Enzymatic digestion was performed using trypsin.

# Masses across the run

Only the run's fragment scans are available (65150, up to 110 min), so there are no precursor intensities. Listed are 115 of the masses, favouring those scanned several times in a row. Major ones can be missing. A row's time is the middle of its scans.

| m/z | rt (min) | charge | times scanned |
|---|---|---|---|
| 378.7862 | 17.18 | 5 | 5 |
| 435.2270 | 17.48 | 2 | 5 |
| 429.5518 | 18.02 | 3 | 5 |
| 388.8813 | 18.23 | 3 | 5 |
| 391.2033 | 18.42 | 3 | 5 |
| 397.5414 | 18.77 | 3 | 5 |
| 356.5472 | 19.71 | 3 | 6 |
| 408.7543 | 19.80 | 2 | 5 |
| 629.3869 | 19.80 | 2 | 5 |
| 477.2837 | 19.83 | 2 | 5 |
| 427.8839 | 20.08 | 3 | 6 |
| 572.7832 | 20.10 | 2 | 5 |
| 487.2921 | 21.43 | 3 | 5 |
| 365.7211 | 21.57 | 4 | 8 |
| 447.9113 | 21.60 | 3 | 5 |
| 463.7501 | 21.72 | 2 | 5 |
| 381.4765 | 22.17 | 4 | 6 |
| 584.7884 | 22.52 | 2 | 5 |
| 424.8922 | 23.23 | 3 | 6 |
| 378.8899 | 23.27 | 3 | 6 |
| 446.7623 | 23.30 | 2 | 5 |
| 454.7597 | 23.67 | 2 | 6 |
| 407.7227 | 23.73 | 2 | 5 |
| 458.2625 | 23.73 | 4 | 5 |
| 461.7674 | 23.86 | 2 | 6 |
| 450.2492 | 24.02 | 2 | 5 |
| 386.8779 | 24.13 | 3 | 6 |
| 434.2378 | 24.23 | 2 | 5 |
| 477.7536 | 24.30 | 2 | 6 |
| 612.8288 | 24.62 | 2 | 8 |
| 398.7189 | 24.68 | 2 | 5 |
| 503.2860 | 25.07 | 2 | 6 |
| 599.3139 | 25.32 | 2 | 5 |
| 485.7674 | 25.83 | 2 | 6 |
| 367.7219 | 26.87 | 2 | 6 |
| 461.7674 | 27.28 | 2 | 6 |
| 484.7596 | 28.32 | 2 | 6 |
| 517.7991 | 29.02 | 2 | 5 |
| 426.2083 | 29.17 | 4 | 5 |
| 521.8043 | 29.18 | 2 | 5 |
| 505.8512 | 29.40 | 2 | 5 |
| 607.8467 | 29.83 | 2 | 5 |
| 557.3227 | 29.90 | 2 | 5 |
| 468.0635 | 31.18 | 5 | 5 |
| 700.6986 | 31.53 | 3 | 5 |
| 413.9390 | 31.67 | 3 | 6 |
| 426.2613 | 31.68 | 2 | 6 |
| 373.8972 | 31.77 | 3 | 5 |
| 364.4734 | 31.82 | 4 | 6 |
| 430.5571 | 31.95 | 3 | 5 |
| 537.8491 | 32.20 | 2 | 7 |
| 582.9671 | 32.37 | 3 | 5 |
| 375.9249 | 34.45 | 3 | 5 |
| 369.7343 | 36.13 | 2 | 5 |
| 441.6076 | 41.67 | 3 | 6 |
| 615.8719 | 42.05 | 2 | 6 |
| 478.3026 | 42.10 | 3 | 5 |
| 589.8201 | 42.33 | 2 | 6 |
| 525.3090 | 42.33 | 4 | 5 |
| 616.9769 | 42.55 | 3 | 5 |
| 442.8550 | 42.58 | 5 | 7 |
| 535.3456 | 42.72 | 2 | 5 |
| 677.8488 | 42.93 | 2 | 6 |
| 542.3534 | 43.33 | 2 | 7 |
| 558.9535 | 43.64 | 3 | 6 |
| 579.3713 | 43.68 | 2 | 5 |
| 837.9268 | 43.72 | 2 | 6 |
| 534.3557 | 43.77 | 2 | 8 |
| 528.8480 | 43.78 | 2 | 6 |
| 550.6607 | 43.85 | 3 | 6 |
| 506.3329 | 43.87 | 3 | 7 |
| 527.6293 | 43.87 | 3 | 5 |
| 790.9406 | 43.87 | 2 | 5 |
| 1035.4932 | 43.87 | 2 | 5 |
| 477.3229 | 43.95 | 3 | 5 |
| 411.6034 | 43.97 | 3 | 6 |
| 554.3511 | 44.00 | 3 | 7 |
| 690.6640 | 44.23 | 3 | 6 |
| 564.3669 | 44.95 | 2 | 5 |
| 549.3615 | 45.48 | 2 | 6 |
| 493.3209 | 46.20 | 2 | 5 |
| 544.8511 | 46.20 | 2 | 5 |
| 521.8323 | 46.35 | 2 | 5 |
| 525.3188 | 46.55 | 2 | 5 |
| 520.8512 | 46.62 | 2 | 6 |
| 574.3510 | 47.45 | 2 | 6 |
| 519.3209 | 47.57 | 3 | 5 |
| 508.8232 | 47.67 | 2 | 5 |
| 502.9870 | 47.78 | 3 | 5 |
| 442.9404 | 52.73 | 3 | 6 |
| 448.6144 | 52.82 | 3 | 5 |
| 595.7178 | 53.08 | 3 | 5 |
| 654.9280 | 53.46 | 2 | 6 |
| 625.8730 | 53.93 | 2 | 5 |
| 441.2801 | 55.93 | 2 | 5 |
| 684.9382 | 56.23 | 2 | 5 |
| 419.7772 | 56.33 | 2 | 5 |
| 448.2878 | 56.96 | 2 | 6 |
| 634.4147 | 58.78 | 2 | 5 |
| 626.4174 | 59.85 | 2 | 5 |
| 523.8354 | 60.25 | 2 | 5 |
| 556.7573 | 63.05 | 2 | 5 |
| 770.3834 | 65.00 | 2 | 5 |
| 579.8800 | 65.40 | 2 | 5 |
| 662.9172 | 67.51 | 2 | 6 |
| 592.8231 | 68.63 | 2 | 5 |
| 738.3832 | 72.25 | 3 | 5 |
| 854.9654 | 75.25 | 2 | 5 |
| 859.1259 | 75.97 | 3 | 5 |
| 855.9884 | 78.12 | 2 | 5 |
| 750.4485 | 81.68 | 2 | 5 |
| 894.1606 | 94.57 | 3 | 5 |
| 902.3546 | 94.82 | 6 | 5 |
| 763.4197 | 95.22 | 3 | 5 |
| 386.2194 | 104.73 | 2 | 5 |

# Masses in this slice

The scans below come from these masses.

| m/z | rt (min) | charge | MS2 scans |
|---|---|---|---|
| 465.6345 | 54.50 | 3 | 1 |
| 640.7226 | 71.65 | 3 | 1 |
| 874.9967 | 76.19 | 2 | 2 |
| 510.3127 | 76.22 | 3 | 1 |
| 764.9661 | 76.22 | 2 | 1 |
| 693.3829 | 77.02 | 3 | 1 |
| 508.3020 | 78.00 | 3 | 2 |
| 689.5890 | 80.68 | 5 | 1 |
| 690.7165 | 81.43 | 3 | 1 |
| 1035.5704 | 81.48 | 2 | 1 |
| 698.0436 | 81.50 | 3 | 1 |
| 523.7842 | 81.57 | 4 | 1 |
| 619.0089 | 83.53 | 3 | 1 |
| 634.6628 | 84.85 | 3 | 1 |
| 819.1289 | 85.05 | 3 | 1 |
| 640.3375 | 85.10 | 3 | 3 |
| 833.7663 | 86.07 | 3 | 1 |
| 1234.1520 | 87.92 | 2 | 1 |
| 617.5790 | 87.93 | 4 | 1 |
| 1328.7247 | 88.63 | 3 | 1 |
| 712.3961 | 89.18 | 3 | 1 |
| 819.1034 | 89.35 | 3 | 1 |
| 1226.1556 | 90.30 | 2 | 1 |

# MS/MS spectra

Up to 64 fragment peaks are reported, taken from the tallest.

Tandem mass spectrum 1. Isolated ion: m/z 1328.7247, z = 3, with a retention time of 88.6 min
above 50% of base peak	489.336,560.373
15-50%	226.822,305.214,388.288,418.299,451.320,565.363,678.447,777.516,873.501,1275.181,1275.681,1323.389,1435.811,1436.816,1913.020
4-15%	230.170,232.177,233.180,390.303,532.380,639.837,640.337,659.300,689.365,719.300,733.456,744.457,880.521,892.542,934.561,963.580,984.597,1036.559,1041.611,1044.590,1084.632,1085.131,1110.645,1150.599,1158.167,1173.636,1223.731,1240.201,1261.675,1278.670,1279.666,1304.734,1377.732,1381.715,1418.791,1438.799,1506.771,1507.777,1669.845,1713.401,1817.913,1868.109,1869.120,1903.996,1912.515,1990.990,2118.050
Peak annotations: {"451.320": "y1", "565.363": "y2", "678.447": "y3", "777.516": "y4", "892.542": "y5", "963.580": "y6", "1110.645": "y7", "1223.731": "y8", "1435.811": "y10", "1868.109": "y11", "934.561": "y11^2+", "1084.632": "y14^2+", "1158.167": "y15^2+", "418.299": "b1", "489.336": "b2", "560.373": "b3", "744.457": "b5", "873.501": "b6", "1036.559": "b7", "1150.599": "b8", "1278.670": "b9", "1377.732": "b10", "1506.771": "b11", "1669.845": "b12", "1275.181": "b17^2+", "1418.791": "y10-NH3", "390.303": "a1", "532.380": "a3", "659.300": "internal PDLFAD", "719.300": "internal PSEYNQ", "733.456": "internal SNVK[TMTpro]", "305.214": "whole tag", "1085.131": "y14^2+ isotope", "1275.681": "b17^2+ isotope", "1279.666": "b9 isotope", "1436.816": "y10 isotope", "1507.777": "b11 isotope", "1869.120": "y11 isotope"}
Likeliest peptide: [TMTpro]-LAAPSEYNQVEYFSNVK[TMTpro]PDLFADVINK[TMTpro] - very strong, 99%

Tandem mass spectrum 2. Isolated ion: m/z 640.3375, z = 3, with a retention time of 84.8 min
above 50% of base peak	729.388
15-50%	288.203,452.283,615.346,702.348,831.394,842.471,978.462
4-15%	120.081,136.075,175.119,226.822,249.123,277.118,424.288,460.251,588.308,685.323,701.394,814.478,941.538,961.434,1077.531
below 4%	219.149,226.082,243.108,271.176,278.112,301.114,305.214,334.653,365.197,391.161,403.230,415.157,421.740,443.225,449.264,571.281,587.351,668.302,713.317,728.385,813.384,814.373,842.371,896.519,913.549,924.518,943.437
Peak annotations: {"175.119": "y1", "288.203": "y2", "403.230": "y3", "460.251": "y4", "588.308": "y5", "702.348": "y6", "831.394": "y7", "978.462": "y8", "1077.531": "y9", "452.283": "b1", "615.346": "b2", "729.388": "b3", "842.471": "b4", "941.538": "b5", "271.176": "y2-NH3", "443.225": "y4-NH3", "571.281": "y5-NH3", "685.323": "y6-NH3", "813.384": "y7-H2O", "814.373": "y7-NH3", "961.434": "y8-NH3", "924.518": "b5-NH3", "424.288": "a1", "587.351": "a2", "701.394": "a3", "814.478": "a4", "913.549": "a5", "243.108": "internal NQ", "249.123": "internal FE-CO", "277.118": "internal FE", "278.112": "internal YN", "301.114": "internal QGD", "391.161": "internal FEN", "415.157": "internal NQGD", "120.081": "imm F", "136.075": "imm Y", "305.214": "whole tag"}
Likeliest peptide: [TMTpro]-FYNLVFENQGDLR - very strong, 99%

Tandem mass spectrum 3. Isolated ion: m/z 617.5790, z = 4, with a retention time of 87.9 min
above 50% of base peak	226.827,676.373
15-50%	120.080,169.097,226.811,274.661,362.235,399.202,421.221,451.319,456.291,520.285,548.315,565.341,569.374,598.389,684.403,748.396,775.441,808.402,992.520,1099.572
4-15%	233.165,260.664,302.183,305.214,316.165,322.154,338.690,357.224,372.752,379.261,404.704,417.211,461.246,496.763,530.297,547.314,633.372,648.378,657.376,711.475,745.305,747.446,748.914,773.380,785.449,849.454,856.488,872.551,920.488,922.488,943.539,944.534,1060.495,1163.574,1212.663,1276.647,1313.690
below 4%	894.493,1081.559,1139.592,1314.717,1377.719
Peak annotations: {"322.154": "y2", "421.221": "y3", "520.285": "y4", "633.372": "y5", "748.396": "y6", "849.454": "y7", "920.488": "y8", "1163.574": "y11", "1276.647": "y12", "1377.719": "y13", "362.235": "b1", "548.315": "b2", "676.373": "b3", "775.441": "b4", "943.539": "b6", "357.224": "y3-CH4SO", "456.291": "y4-CH4SO", "569.374": "y5-CH4SO", "684.403": "y6-CH4SO", "785.449": "y7-CH4SO", "856.488": "y8-CH4SO", "1099.572": "y11-CH4SO", "1212.663": "y12-CH4SO", "530.297": "b2-H2O", "648.378": "a3", "747.446": "a4", "316.165": "internal PAF", "417.211": "internal PAFT", "120.080": "imm F", "305.214": "whole tag", "944.534": "b6 isotope"}
Likeliest peptide: [TMTpro]-GWQVPAFTLGGEATDIVVM[Oxidation]R - very strong, 99%

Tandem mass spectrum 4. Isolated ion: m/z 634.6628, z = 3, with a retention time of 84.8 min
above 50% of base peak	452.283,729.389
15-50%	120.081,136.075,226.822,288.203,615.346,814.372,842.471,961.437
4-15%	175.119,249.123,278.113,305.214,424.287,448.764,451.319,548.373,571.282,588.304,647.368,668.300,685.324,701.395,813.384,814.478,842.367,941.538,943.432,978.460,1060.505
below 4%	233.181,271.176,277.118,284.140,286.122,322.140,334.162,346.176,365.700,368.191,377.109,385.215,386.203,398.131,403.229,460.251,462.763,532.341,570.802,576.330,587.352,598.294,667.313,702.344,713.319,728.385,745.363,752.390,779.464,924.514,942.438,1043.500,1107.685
Peak annotations: nothing assigned
Likeliest peptide: no peptide assigned

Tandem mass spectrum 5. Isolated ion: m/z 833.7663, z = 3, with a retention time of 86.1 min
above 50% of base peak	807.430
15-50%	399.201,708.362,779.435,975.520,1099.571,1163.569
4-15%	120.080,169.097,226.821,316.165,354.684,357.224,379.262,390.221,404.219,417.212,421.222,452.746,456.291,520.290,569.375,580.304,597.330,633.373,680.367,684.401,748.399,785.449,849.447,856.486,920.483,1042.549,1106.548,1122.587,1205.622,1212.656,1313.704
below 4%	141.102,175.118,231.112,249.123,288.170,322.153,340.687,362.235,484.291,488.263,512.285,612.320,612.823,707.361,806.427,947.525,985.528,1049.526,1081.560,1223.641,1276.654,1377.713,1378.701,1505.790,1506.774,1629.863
Relative to scan 3, the neutral mass is about 31.99 Da heavier. Shared peaks include that scan's y4, y5, y6, y7, y8, y11, y12 and y13. Moved by the same mass: that scan's b2 to 580.304, b3 to 708.362, b4 to 807.430, b6 to 975.520.
Peak annotations: {"175.118": "y1", "322.153": "y2", "421.222": "y3", "520.290": "y4", "633.373": "y5", "748.399": "y6", "849.447": "y7", "920.483": "y8", "1049.526": "y9", "1106.548": "y10", "1163.569": "y11", "1276.654": "y12", "1377.713": "y13", "362.235": "b1", "580.304": "b2", "708.362": "b3", "807.430": "b4", "975.520": "b6", "1122.587": "b7", "1223.641": "b8", "357.224": "y3-CH4SO", "456.291": "y4-CH4SO", "569.375": "y5-CH4SO", "684.401": "y6-CH4SO", "785.449": "y7-CH4SO", "856.486": "y8-CH4SO", "985.528": "y9-CH4SO", "1042.549": "y10-CH4SO", "1099.571": "y11-CH4SO", "1212.656": "y12-CH4SO", "1313.704": "y13-CH4SO", "1205.622": "b8-H2O", "680.367": "a3", "779.435": "a4", "947.525": "a6", "141.102": "internal PA-CO", "169.097": "internal PA", "231.112": "internal FT-H2O", "249.123": "internal FT", "316.165": "internal PAF", "417.212": "internal PAFT", "120.080": "imm F"}
Likeliest peptide: [TMTpro]-GW[Dioxidation]QVPAFTLGGEATDIVVM[Oxidation]R - strong, 90%

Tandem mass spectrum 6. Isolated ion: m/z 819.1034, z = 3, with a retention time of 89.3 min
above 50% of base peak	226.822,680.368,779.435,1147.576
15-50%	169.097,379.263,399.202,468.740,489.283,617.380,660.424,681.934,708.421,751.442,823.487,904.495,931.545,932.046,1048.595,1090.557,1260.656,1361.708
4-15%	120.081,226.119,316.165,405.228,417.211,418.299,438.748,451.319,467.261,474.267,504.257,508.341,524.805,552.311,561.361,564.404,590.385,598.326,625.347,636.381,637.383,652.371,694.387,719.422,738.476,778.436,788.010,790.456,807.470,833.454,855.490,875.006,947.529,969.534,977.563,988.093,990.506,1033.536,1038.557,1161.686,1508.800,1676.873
Peak annotations: {"405.228": "y3", "617.380": "y5", "833.454": "y7", "904.495": "y8", "1033.536": "y9", "1090.557": "y10", "1147.576": "y11", "1260.656": "y12", "1361.708": "y13", "1676.873": "y16", "552.311": "b2", "680.368": "b3", "779.435": "b4", "947.529": "b6", "652.371": "a3", "751.442": "a4", "316.165": "internal PAF", "417.211": "internal PAFT", "120.081": "imm F"}
Likeliest peptide: [TMTpro]-GW[Trp->Kynurenin]QVPAFTLGGEATDIVVMR - strong, 90%

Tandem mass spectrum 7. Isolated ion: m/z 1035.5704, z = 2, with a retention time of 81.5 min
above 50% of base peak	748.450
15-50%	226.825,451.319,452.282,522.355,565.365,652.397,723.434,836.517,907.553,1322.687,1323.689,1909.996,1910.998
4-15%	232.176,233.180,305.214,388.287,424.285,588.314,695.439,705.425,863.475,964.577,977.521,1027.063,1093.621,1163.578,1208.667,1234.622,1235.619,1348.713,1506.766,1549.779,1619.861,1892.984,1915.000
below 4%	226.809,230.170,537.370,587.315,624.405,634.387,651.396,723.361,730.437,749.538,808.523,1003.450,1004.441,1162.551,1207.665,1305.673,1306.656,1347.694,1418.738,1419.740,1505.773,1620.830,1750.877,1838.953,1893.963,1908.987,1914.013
Peak annotations: {"451.319": "y1", "522.355": "y2", "651.396": "y3", "748.450": "y4", "863.475": "y5", "977.521": "y6", "1163.578": "y8", "1234.622": "y9", "1347.694": "y10", "1418.738": "y11", "1505.773": "y12", "452.282": "b1", "565.365": "b2", "652.397": "b3", "723.434": "b4", "836.517": "b5", "907.553": "b6", "964.577": "b7", "1093.621": "b8", "1207.665": "b9", "1322.687": "b10", "1419.740": "b11", "730.437": "y4-H2O", "634.387": "b3-H2O", "705.425": "b4-H2O", "1305.673": "b10-NH3", "424.285": "a1", "537.370": "a2", "624.405": "a3", "695.439": "a4", "808.523": "a5", "1027.063": "parent-NH3^2+", "305.214": "whole tag", "1235.619": "y9 isotope", "1323.689": "b10 isotope"}
Likeliest peptide: [TMTpro]-FLSALAGENDPEAK[TMTpro] - very strong, 99%

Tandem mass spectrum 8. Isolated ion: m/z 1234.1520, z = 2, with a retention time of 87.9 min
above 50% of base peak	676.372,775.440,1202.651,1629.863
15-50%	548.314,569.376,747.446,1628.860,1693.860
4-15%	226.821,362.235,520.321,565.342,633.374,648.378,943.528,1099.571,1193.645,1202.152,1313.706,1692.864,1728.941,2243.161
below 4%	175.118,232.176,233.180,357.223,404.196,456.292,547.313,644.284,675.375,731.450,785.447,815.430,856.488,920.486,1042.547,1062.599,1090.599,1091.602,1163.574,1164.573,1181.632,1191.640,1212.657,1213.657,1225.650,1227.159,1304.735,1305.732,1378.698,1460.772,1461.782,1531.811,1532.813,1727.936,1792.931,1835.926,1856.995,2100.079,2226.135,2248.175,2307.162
Same neutral mass as scan 3, at another charge and at about the same time. The peaks in common include scan 3's b1, b2, b3, b4, b6, y5, y8 and y11.
Peak annotations: {"175.118": "y1", "633.374": "y5", "920.486": "y8", "1163.574": "y11", "1692.864": "y16", "362.235": "b1", "548.314": "b2", "676.372": "b3", "775.440": "b4", "943.528": "b6", "1090.599": "b7", "1191.640": "b8", "1304.735": "b9", "357.223": "y3-CH4SO", "404.196": "y3-NH3", "456.292": "y4-CH4SO", "569.376": "y5-CH4SO", "785.447": "y7-CH4SO", "856.488": "y8-CH4SO", "1042.547": "y10-CH4SO", "1099.571": "y11-CH4SO", "1212.657": "y12-CH4SO", "1313.706": "y13-CH4SO", "1460.772": "y14-CH4SO", "1531.811": "y15-CH4SO", "1628.860": "y16-CH4SO", "1727.936": "y17-CH4SO", "520.321": "a2", "648.378": "a3", "747.446": "a4", "1062.599": "a7", "1202.152": "parent-CH4SO^2+", "1091.602": "b7 isotope", "1164.573": "y11 isotope", "1213.657": "y12-CH4SO isotope", "1305.732": "b9 isotope", "1461.782": "y14-CH4SO isotope", "1532.813": "y15-CH4SO isotope", "1629.863": "y16-CH4SO isotope", "1728.941": "y17-CH4SO isotope"}
Likeliest peptide: [TMTpro]-GWQVPAFTLGGEATDIVVM[Oxidation]R - very strong, 99%

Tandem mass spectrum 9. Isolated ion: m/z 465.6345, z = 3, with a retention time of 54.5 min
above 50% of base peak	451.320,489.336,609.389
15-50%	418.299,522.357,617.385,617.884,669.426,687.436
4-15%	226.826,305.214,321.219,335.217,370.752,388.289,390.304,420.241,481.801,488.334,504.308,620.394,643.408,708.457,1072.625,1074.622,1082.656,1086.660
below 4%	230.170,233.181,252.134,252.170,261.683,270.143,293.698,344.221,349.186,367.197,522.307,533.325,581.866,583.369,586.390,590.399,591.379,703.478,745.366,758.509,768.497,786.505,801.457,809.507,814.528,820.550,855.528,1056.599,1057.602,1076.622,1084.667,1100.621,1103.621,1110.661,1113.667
Peak annotations: {"451.320": "y1", "522.357": "y2", "261.683": "y2^2+", "609.389": "y3", "708.457": "y4", "809.507": "y5", "418.299": "b1", "489.336": "b2", "586.390": "b3", "687.436": "b4", "786.505": "b5", "591.379": "y3-H2O", "669.426": "b4-H2O", "768.497": "b5-H2O", "855.528": "b6-H2O", "390.304": "a1", "758.509": "a5", "252.134": "internal APT-H2O", "270.143": "internal APT", "305.214": "whole tag"}
Likeliest peptide: [TMTpro]-IAPTVSAK[TMTpro] - very strong, 99%

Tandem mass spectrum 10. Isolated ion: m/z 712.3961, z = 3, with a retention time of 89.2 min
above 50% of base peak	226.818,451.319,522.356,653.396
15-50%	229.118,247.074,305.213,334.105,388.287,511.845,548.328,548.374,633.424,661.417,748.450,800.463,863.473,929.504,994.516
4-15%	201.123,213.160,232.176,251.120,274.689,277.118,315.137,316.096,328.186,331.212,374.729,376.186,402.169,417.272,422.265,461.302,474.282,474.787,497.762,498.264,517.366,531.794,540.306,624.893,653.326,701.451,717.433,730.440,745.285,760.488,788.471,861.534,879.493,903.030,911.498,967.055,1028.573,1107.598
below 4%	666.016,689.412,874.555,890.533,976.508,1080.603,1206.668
Peak annotations: {"451.319": "y1", "522.356": "y2", "653.396": "y3", "800.463": "y4", "929.504": "y5", "1028.573": "y6", "247.074": "b2", "334.105": "b3", "879.493": "b5", "994.516": "b6", "497.762": "b6^2+", "1107.598": "b7", "1206.668": "b8", "911.498": "y5-H2O", "316.096": "b3-H2O", "976.508": "b6-H2O", "201.123": "internal SL", "213.160": "internal LV", "229.118": "internal DL", "277.118": "internal EF", "328.186": "internal DLV", "376.186": "internal VEF", "633.424": "internal SLK[TMTpro]", "661.417": "internal LK[TMTpro]D", "748.450": "internal DSLK[TMTpro]", "760.488": "internal K[TMTpro]DLV", "305.213": "whole tag", "498.264": "b6^2+ isotope"}
Likeliest peptide: MDSLK[TMTpro]DLVEFMAK[TMTpro] - very strong, 99%

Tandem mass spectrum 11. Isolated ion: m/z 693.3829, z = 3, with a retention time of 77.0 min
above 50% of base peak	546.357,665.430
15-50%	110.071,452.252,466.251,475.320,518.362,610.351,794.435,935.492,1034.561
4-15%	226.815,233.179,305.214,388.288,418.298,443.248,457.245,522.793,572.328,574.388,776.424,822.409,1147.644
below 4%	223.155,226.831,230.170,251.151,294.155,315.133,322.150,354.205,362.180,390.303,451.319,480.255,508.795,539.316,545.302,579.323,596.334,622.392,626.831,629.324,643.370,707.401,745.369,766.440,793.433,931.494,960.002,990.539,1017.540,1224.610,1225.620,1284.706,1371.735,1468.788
Peak annotations: {"480.255": "y4", "579.323": "y5", "822.409": "y7", "935.492": "y8", "1034.561": "y9", "1147.644": "y10", "1284.706": "y11", "1371.735": "y12", "1468.788": "y13", "539.316": "b2", "610.351": "b3", "707.401": "b4", "794.435": "b5", "931.494": "b6", "466.251": "b6^2+", "522.793": "b7^2+", "572.328": "b8^2+", "362.180": "y3-NH3", "1017.540": "y9-NH3", "776.424": "b5-H2O", "457.245": "b6-H2O^2+", "766.440": "a5", "322.150": "internal PSH", "110.071": "imm H", "305.214": "whole tag"}
Likeliest peptide: [TMTpro]-FSAPSHIVLENVTFGR - very strong, 99%

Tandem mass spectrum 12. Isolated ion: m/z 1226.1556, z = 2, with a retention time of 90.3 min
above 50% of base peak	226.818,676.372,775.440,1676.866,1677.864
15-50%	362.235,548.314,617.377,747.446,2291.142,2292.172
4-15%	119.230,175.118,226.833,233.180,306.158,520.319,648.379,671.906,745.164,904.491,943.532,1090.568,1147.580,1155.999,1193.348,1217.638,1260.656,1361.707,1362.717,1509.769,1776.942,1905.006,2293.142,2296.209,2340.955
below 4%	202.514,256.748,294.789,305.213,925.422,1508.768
Compared with scan 6, this peptide measures about 3.99 Da lighter. The peaks in common include that scan's y5, y8, y11, y12, y13 and y16. Moved by the same mass: that scan's b2 to 548.314, b3 to 676.372, b4 to 775.440, b6 to 943.532.
Peak annotations: {"175.118": "y1", "306.158": "y2", "617.377": "y5", "904.491": "y8", "1147.580": "y11", "1260.656": "y12", "1361.707": "y13", "1508.768": "y14", "1676.866": "y16", "362.235": "b1", "548.314": "b2", "676.372": "b3", "775.440": "b4", "943.532": "b6", "520.319": "a2", "648.379": "a3", "747.446": "a4", "1217.638": "parent-NH3^2+", "305.213": "whole tag", "1362.717": "y13 isotope", "1509.769": "y14 isotope", "1677.864": "y16 isotope"}
Likeliest peptide: [TMTpro]-GWQVPAFTLGGEATDIVVMR - very strong, 99%

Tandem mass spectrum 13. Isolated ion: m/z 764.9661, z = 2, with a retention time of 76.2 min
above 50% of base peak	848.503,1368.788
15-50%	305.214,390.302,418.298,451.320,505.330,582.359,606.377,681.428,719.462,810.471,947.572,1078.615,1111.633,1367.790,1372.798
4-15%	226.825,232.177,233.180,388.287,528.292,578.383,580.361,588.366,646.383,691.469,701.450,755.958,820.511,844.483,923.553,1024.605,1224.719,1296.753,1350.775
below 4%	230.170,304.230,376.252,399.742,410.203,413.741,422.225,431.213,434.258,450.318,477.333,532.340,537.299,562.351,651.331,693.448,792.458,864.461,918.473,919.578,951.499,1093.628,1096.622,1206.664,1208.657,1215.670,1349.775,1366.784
Peak annotations: {"451.320": "y1", "582.359": "y2", "681.428": "y3", "810.471": "y4", "923.553": "y5", "1024.605": "y6", "1111.633": "y7", "418.298": "b1", "505.330": "b2", "606.377": "b3", "719.462": "b4", "848.503": "b5", "947.572": "b6", "1078.615": "b7", "792.458": "y4-H2O", "1093.628": "y7-H2O", "588.366": "b3-H2O", "701.450": "b4-H2O", "390.302": "a1", "477.333": "a2", "578.383": "a3", "691.469": "a4", "820.511": "a5", "919.578": "a6", "755.958": "parent-H2O^2+", "431.213": "internal STLE", "305.214": "whole tag"}
Likeliest peptide: [TMTpro]-LSTLEVMK[TMTpro] - very strong, 99%

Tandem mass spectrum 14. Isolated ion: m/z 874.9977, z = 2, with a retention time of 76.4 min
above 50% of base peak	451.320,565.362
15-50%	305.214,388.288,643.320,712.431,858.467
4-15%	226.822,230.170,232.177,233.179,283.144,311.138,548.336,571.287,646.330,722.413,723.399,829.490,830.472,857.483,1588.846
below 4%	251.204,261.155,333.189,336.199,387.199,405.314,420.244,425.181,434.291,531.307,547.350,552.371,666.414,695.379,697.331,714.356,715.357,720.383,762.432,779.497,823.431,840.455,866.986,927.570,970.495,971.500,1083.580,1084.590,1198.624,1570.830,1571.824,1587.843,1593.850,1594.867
Peak annotations: {"451.320": "y1", "552.371": "y2", "666.414": "y3", "779.497": "y4", "420.244": "b1", "695.379": "b3", "823.431": "b4", "970.495": "b5", "1083.580": "b6", "434.291": "y1-NH3", "305.214": "whole tag", "971.500": "b5 isotope", "1084.590": "b6 isotope"}
Likeliest peptide: [TMTpro]-DFQQFLNTK[TMTpro] - very strong, 99%

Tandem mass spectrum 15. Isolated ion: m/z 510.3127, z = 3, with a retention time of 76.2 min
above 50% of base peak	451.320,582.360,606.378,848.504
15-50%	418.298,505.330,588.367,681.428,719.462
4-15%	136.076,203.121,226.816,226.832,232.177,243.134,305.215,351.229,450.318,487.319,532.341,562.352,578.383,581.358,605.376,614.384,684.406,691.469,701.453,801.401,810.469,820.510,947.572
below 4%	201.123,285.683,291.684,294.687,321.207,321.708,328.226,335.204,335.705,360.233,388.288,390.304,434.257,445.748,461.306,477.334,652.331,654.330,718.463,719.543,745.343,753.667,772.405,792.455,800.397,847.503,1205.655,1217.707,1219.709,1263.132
The same neutral mass as scan 13, at another charge and at about the same time. The peaks in common include that scan's b3, b4, b5, b6, y1, y2, y3 and y4.
Peak annotations: {"451.320": "y1", "582.360": "y2", "291.684": "y2^2+", "681.428": "y3", "810.469": "y4", "418.298": "b1", "505.330": "b2", "606.378": "b3", "719.462": "b4", "848.504": "b5", "947.572": "b6", "792.455": "y4-H2O", "487.319": "b2-H2O", "588.367": "b3-H2O", "701.453": "b4-H2O", "390.304": "a1", "477.334": "a2", "578.383": "a3", "691.469": "a4", "820.510": "a5", "243.134": "internal LE", "305.215": "whole tag"}
Likeliest peptide: [TMTpro]-LSTLEVMK[TMTpro] - very strong, 99%

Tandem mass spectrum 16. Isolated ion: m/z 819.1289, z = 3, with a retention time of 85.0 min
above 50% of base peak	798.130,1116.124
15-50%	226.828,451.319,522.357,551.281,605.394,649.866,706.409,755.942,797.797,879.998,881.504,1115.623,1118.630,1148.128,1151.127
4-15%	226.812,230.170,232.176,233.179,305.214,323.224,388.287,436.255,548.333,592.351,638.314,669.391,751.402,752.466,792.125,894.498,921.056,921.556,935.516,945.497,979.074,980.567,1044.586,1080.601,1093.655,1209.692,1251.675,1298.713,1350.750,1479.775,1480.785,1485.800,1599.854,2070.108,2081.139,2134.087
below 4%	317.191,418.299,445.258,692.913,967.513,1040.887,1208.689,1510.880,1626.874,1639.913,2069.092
Peak annotations: {"451.319": "y1", "522.357": "y2", "669.391": "y3", "945.497": "y5", "436.255": "b1", "551.281": "b2", "638.314": "b3", "751.402": "b4", "592.351": "b5^2+", "1298.713": "b6", "649.866": "b6^2+", "706.409": "b7^2+", "1510.880": "b8", "755.942": "b8^2+", "1639.913": "b9", "967.513": "b11^2+", "605.394": "y3-CH4SO", "752.466": "y4-CH4SO", "881.504": "y5-CH4SO", "980.567": "y6-CH4SO", "1093.655": "y7-CH4SO", "1208.689": "y8-CH4SO", "797.797": "parent-CH4SO^3+", "305.214": "whole tag", "798.130": "parent-CH4SO^3+ isotope", "1209.692": "y8-CH4SO isotope"}
Likeliest peptide: [TMTpro]-MDSLK[TMTpro]DLVEFM[Oxidation]AK[TMTpro] - very strong, 99%

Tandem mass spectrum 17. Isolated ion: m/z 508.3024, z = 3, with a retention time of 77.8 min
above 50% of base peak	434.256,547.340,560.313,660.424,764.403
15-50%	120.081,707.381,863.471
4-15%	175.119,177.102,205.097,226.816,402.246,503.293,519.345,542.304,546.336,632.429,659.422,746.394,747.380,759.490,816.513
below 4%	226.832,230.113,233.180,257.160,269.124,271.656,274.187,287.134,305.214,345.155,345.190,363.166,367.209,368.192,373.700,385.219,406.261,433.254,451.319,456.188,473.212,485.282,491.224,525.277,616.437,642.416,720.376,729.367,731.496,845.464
Peak annotations: {"175.119": "y1", "274.187": "y2", "402.246": "y3", "503.293": "y4", "560.313": "y5", "707.381": "y6", "764.403": "y7", "863.471": "y8", "434.256": "b1", "547.340": "b2", "660.424": "b3", "759.490": "b4", "816.513": "b5", "257.160": "y2-NH3", "385.219": "y3-NH3", "485.282": "y4-H2O", "542.304": "y5-H2O", "271.656": "y5-H2O^2+", "345.190": "y6-H2O^2+", "746.394": "y7-H2O", "747.380": "y7-NH3", "373.700": "y7-H2O^2+", "845.464": "y8-H2O", "642.416": "b3-H2O", "406.261": "a1", "519.345": "a2", "632.429": "a3", "731.496": "a4", "177.102": "internal GF-CO", "205.097": "internal GF", "230.113": "internal TQ", "269.124": "internal GTQ-H2O", "287.134": "internal GTQ", "363.166": "internal GFGT", "120.081": "imm F", "305.214": "whole tag"}
Likeliest peptide: [TMTpro]-ELLVGFGTQVR - very strong, 99%

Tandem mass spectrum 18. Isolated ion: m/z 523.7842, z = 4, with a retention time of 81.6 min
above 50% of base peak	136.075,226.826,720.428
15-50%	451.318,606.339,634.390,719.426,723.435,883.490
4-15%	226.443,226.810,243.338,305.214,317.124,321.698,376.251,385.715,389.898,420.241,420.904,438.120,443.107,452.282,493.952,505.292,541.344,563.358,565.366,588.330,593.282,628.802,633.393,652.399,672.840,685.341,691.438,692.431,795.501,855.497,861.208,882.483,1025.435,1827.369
Compared with scan 7, the neutral mass is about 21.98 Da heavier. Shared peaks include scan 7's b1, b2, b3, b4 and y1.
Peak annotations: {"451.318": "y1", "593.282": "y8^2+", "628.802": "y9^2+", "685.341": "y10^2+", "452.282": "b1", "565.366": "b2", "652.399": "b3", "723.435": "b4", "633.393": "y3-H2O", "634.390": "b3-H2O", "438.120": "internal GE[Cation:Na]ND", "305.214": "whole tag"}
Likeliest peptide: [TMTpro]-FLSALAGENDPEAK[TMTpro] with a sodium ion in place of a proton (+21.982 Da) (unlocalised) - strong, 90%

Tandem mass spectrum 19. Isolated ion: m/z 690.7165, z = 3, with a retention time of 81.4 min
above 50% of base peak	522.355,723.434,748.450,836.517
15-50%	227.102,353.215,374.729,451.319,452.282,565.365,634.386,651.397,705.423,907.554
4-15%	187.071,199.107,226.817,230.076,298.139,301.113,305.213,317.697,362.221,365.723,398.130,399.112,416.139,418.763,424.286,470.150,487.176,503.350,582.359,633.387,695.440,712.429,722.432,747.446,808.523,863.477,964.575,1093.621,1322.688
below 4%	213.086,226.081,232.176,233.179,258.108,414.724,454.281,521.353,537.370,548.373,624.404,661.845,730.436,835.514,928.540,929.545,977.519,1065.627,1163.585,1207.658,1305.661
Same neutral mass as scan 7, in a different charge state and at about the same time. Recurring here: that scan's b10, y1, y2, y3, y4, y5, y6 and y8.
Peak annotations: {"451.319": "y1", "522.355": "y2", "651.397": "y3", "748.450": "y4", "374.729": "y4^2+", "863.477": "y5", "977.519": "y6", "1163.585": "y8", "452.282": "b1", "565.365": "b2", "723.434": "b4", "836.517": "b5", "907.554": "b6", "964.575": "b7", "1093.621": "b8", "1207.658": "b9", "1322.688": "b10", "633.387": "y3-H2O", "730.436": "y4-H2O", "365.723": "y4-H2O^2+", "634.386": "b3-H2O", "705.423": "b4-H2O", "1305.661": "b10-NH3", "424.286": "a1", "537.370": "a2", "624.404": "a3", "695.440": "a4", "808.523": "a5", "1065.627": "a8", "187.071": "internal GE", "199.107": "internal PE-CO", "213.086": "internal DP", "227.102": "internal PE", "230.076": "internal ND", "258.108": "internal AGE", "298.139": "internal PEA", "301.113": "internal GEN", "416.139": "internal GEND", "305.213": "whole tag"}
Likeliest peptide: [TMTpro]-FLSALAGENDPEAK[TMTpro] - very strong, 99%

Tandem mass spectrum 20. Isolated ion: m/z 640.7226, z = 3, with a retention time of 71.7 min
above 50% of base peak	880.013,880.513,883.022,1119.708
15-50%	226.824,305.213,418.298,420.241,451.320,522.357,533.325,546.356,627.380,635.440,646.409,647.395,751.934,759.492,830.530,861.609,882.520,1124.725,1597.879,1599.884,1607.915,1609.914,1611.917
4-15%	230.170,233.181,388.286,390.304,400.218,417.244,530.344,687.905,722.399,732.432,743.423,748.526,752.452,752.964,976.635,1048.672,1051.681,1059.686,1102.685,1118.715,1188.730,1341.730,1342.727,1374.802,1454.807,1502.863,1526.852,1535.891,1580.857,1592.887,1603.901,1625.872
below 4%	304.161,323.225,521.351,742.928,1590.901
Peak annotations: {"304.161": "y2", "417.244": "y3", "627.380": "y5", "1059.686": "y6", "530.344": "y6^2+", "1188.730": "y7", "1374.802": "y8", "687.905": "y8^2+", "1502.863": "y9", "751.934": "y9^2+", "418.298": "b1", "546.356": "b2", "732.432": "b3", "647.395": "b5^2+", "400.218": "y3-NH3", "742.928": "y9-H2O^2+", "743.423": "y9-NH3^2+", "390.304": "a1", "305.213": "whole tag"}
Likeliest peptide: [TMTpro]-IQWEK[TMTpro]PILER - very strong, 99%

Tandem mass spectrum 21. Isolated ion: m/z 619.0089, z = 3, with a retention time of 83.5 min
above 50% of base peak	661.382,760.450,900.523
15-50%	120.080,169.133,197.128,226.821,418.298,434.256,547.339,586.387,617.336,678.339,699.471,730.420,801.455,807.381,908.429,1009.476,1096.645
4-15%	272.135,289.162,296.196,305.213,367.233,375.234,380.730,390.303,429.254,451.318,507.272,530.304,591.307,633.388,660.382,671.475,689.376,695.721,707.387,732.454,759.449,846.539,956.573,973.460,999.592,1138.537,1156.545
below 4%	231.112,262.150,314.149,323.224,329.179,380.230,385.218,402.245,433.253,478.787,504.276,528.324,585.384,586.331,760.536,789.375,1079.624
Peak annotations: {"262.150": "y2", "375.234": "y3", "504.276": "y4", "591.307": "y5", "678.339": "y6", "807.381": "y7", "908.429": "y8", "1009.476": "y9", "1156.545": "y10", "418.298": "b1", "586.387": "b3", "699.471": "b4", "846.539": "b5", "789.375": "y7-H2O", "1138.537": "y10-H2O", "390.303": "a1", "671.475": "a4", "120.080": "imm F", "305.213": "whole tag"}
Likeliest peptide: [TMTpro]-IPALFTTESSELSR - very strong, 99%
Probable co-eluting peptide: [TMTpro]-ELNVPVVALSQLNR, 3+, precursor 619.37. Ions: y2 289.162, y3 402.245, y4 530.304, b2 547.339, y5 617.336, b3 661.382, y6 730.420, b4 760.450, y7 801.455, y8 900.523, b6 956.573, y9 999.592, y10 1096.645

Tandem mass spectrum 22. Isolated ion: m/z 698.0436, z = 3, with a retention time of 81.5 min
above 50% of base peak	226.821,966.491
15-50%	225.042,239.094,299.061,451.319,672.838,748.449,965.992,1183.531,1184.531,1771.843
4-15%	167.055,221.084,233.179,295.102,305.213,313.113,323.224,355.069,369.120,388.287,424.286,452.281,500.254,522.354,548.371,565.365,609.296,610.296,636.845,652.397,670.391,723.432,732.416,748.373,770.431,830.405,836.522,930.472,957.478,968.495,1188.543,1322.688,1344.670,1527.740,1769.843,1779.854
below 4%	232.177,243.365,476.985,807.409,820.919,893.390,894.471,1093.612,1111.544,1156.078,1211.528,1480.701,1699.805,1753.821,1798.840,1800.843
Same neutral mass as scan 18, in a different charge state and at about the same time. A modification may sit on another residue here, which would move the fragments between the two sites. Recurring here: that scan's b1, b2, b3, b4 and y1.
Peak annotations: {"451.319": "y1", "522.354": "y2", "748.449": "y4", "500.254": "y6^2+", "1527.740": "y12", "820.919": "y13^2+", "452.281": "b1", "565.365": "b2", "652.397": "b3", "723.432": "b4", "836.522": "b5", "1093.612": "b8", "1344.670": "b10", "424.286": "a1", "305.213": "whole tag"}
Likeliest peptide: [TMTpro]-FLSALAGENDPEAK[TMTpro] + a sodium ion in place of a proton (+21.982 Da) (site open) - strong, 90%

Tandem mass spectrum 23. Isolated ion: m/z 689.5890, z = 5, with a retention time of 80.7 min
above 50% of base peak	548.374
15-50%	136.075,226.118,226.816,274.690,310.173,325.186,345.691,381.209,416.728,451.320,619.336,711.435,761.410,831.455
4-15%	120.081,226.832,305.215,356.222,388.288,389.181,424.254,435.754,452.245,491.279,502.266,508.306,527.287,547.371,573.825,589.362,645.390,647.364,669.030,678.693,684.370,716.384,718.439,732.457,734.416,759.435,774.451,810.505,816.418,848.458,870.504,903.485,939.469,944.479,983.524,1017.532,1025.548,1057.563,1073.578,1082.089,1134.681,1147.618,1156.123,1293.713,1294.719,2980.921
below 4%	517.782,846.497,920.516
Peak annotations: {"451.320": "y1", "548.374": "y2", "274.690": "y2^2+", "711.435": "y3", "356.222": "y3^2+", "810.505": "y4", "1134.681": "y7", "491.279": "b2", "619.336": "b3", "761.410": "b5", "903.485": "b7", "1017.532": "b8", "831.455": "b11^2+", "1025.548": "b14^2+", "1082.089": "b15^2+", "1073.578": "b15-NH3^2+", "226.118": "internal PQ", "325.186": "internal PQV", "389.181": "internal PQY", "424.254": "internal PQVV", "502.266": "internal PQYL", "645.390": "internal PK[TMTpro]D", "684.370": "internal PQVVYP", "759.435": "internal NPK[TMTpro]D", "870.504": "internal PK[TMTpro]DPQ", "120.081": "imm F", "136.075": "imm Y", "305.215": "whole tag"}
Likeliest peptide: [TMTpro]-ADQAAAANPK[TMTpro]DPQYLFPQVVYPK[TMTpro] - very strong, 99%

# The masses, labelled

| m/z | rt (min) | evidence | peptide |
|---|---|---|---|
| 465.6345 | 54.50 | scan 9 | [TMTpro]-IAPTVSAK[TMTpro] |
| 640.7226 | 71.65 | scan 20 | [TMTpro]-IQWEK[TMTpro]PILER |
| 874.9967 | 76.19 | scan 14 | [TMTpro]-DFQQFLNTK[TMTpro] |
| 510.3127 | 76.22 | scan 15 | [TMTpro]-LSTLEVMK[TMTpro] |
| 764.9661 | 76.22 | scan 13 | [TMTpro]-LSTLEVMK[TMTpro] |
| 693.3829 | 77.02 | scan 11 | [TMTpro]-FSAPSHIVLENVTFGR |
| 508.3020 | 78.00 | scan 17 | [TMTpro]-ELLVGFGTQVR |
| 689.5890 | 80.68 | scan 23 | [TMTpro]-ADQAAAANPK[TMTpro]DPQYLFPQVVYPK[TMTpro] |
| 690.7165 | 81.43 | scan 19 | [TMTpro]-FLSALAGENDPEAK[TMTpro] |
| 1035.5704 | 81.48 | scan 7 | [TMTpro]-FLSALAGENDPEAK[TMTpro] |
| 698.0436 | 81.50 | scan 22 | [TMTpro]-FLSALAGENDPEAK[TMTpro] and a sodium ion in place of a proton (+21.982 Da), position not fixed by the fragments |
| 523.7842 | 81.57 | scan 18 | [TMTpro]-FLSALAGENDPEAK[TMTpro], carrying a sodium ion in place of a proton (+21.982 Da) at an undetermined site |
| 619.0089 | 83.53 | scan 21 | [TMTpro]-IPALFTTESSELSR |
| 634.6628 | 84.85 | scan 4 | unknown |
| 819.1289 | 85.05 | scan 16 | [TMTpro]-MDSLK[TMTpro]DLVEFM[Oxidation]AK[TMTpro] |
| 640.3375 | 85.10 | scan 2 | [TMTpro]-FYNLVFENQGDLR |
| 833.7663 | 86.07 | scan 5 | [TMTpro]-GW[Dioxidation]QVPAFTLGGEATDIVVM[Oxidation]R |
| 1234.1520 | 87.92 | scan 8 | [TMTpro]-GWQVPAFTLGGEATDIVVM[Oxidation]R |
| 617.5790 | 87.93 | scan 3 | [TMTpro]-GWQVPAFTLGGEATDIVVM[Oxidation]R |
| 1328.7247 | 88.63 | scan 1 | [TMTpro]-LAAPSEYNQVEYFSNVK[TMTpro]PDLFADVINK[TMTpro] |
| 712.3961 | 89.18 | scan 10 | MDSLK[TMTpro]DLVEFMAK[TMTpro] |
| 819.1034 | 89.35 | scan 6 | [TMTpro]-GW[Trp->Kynurenin]QVPAFTLGGEATDIVVMR |
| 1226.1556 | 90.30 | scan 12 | [TMTpro]-GWQVPAFTLGGEATDIVVMR |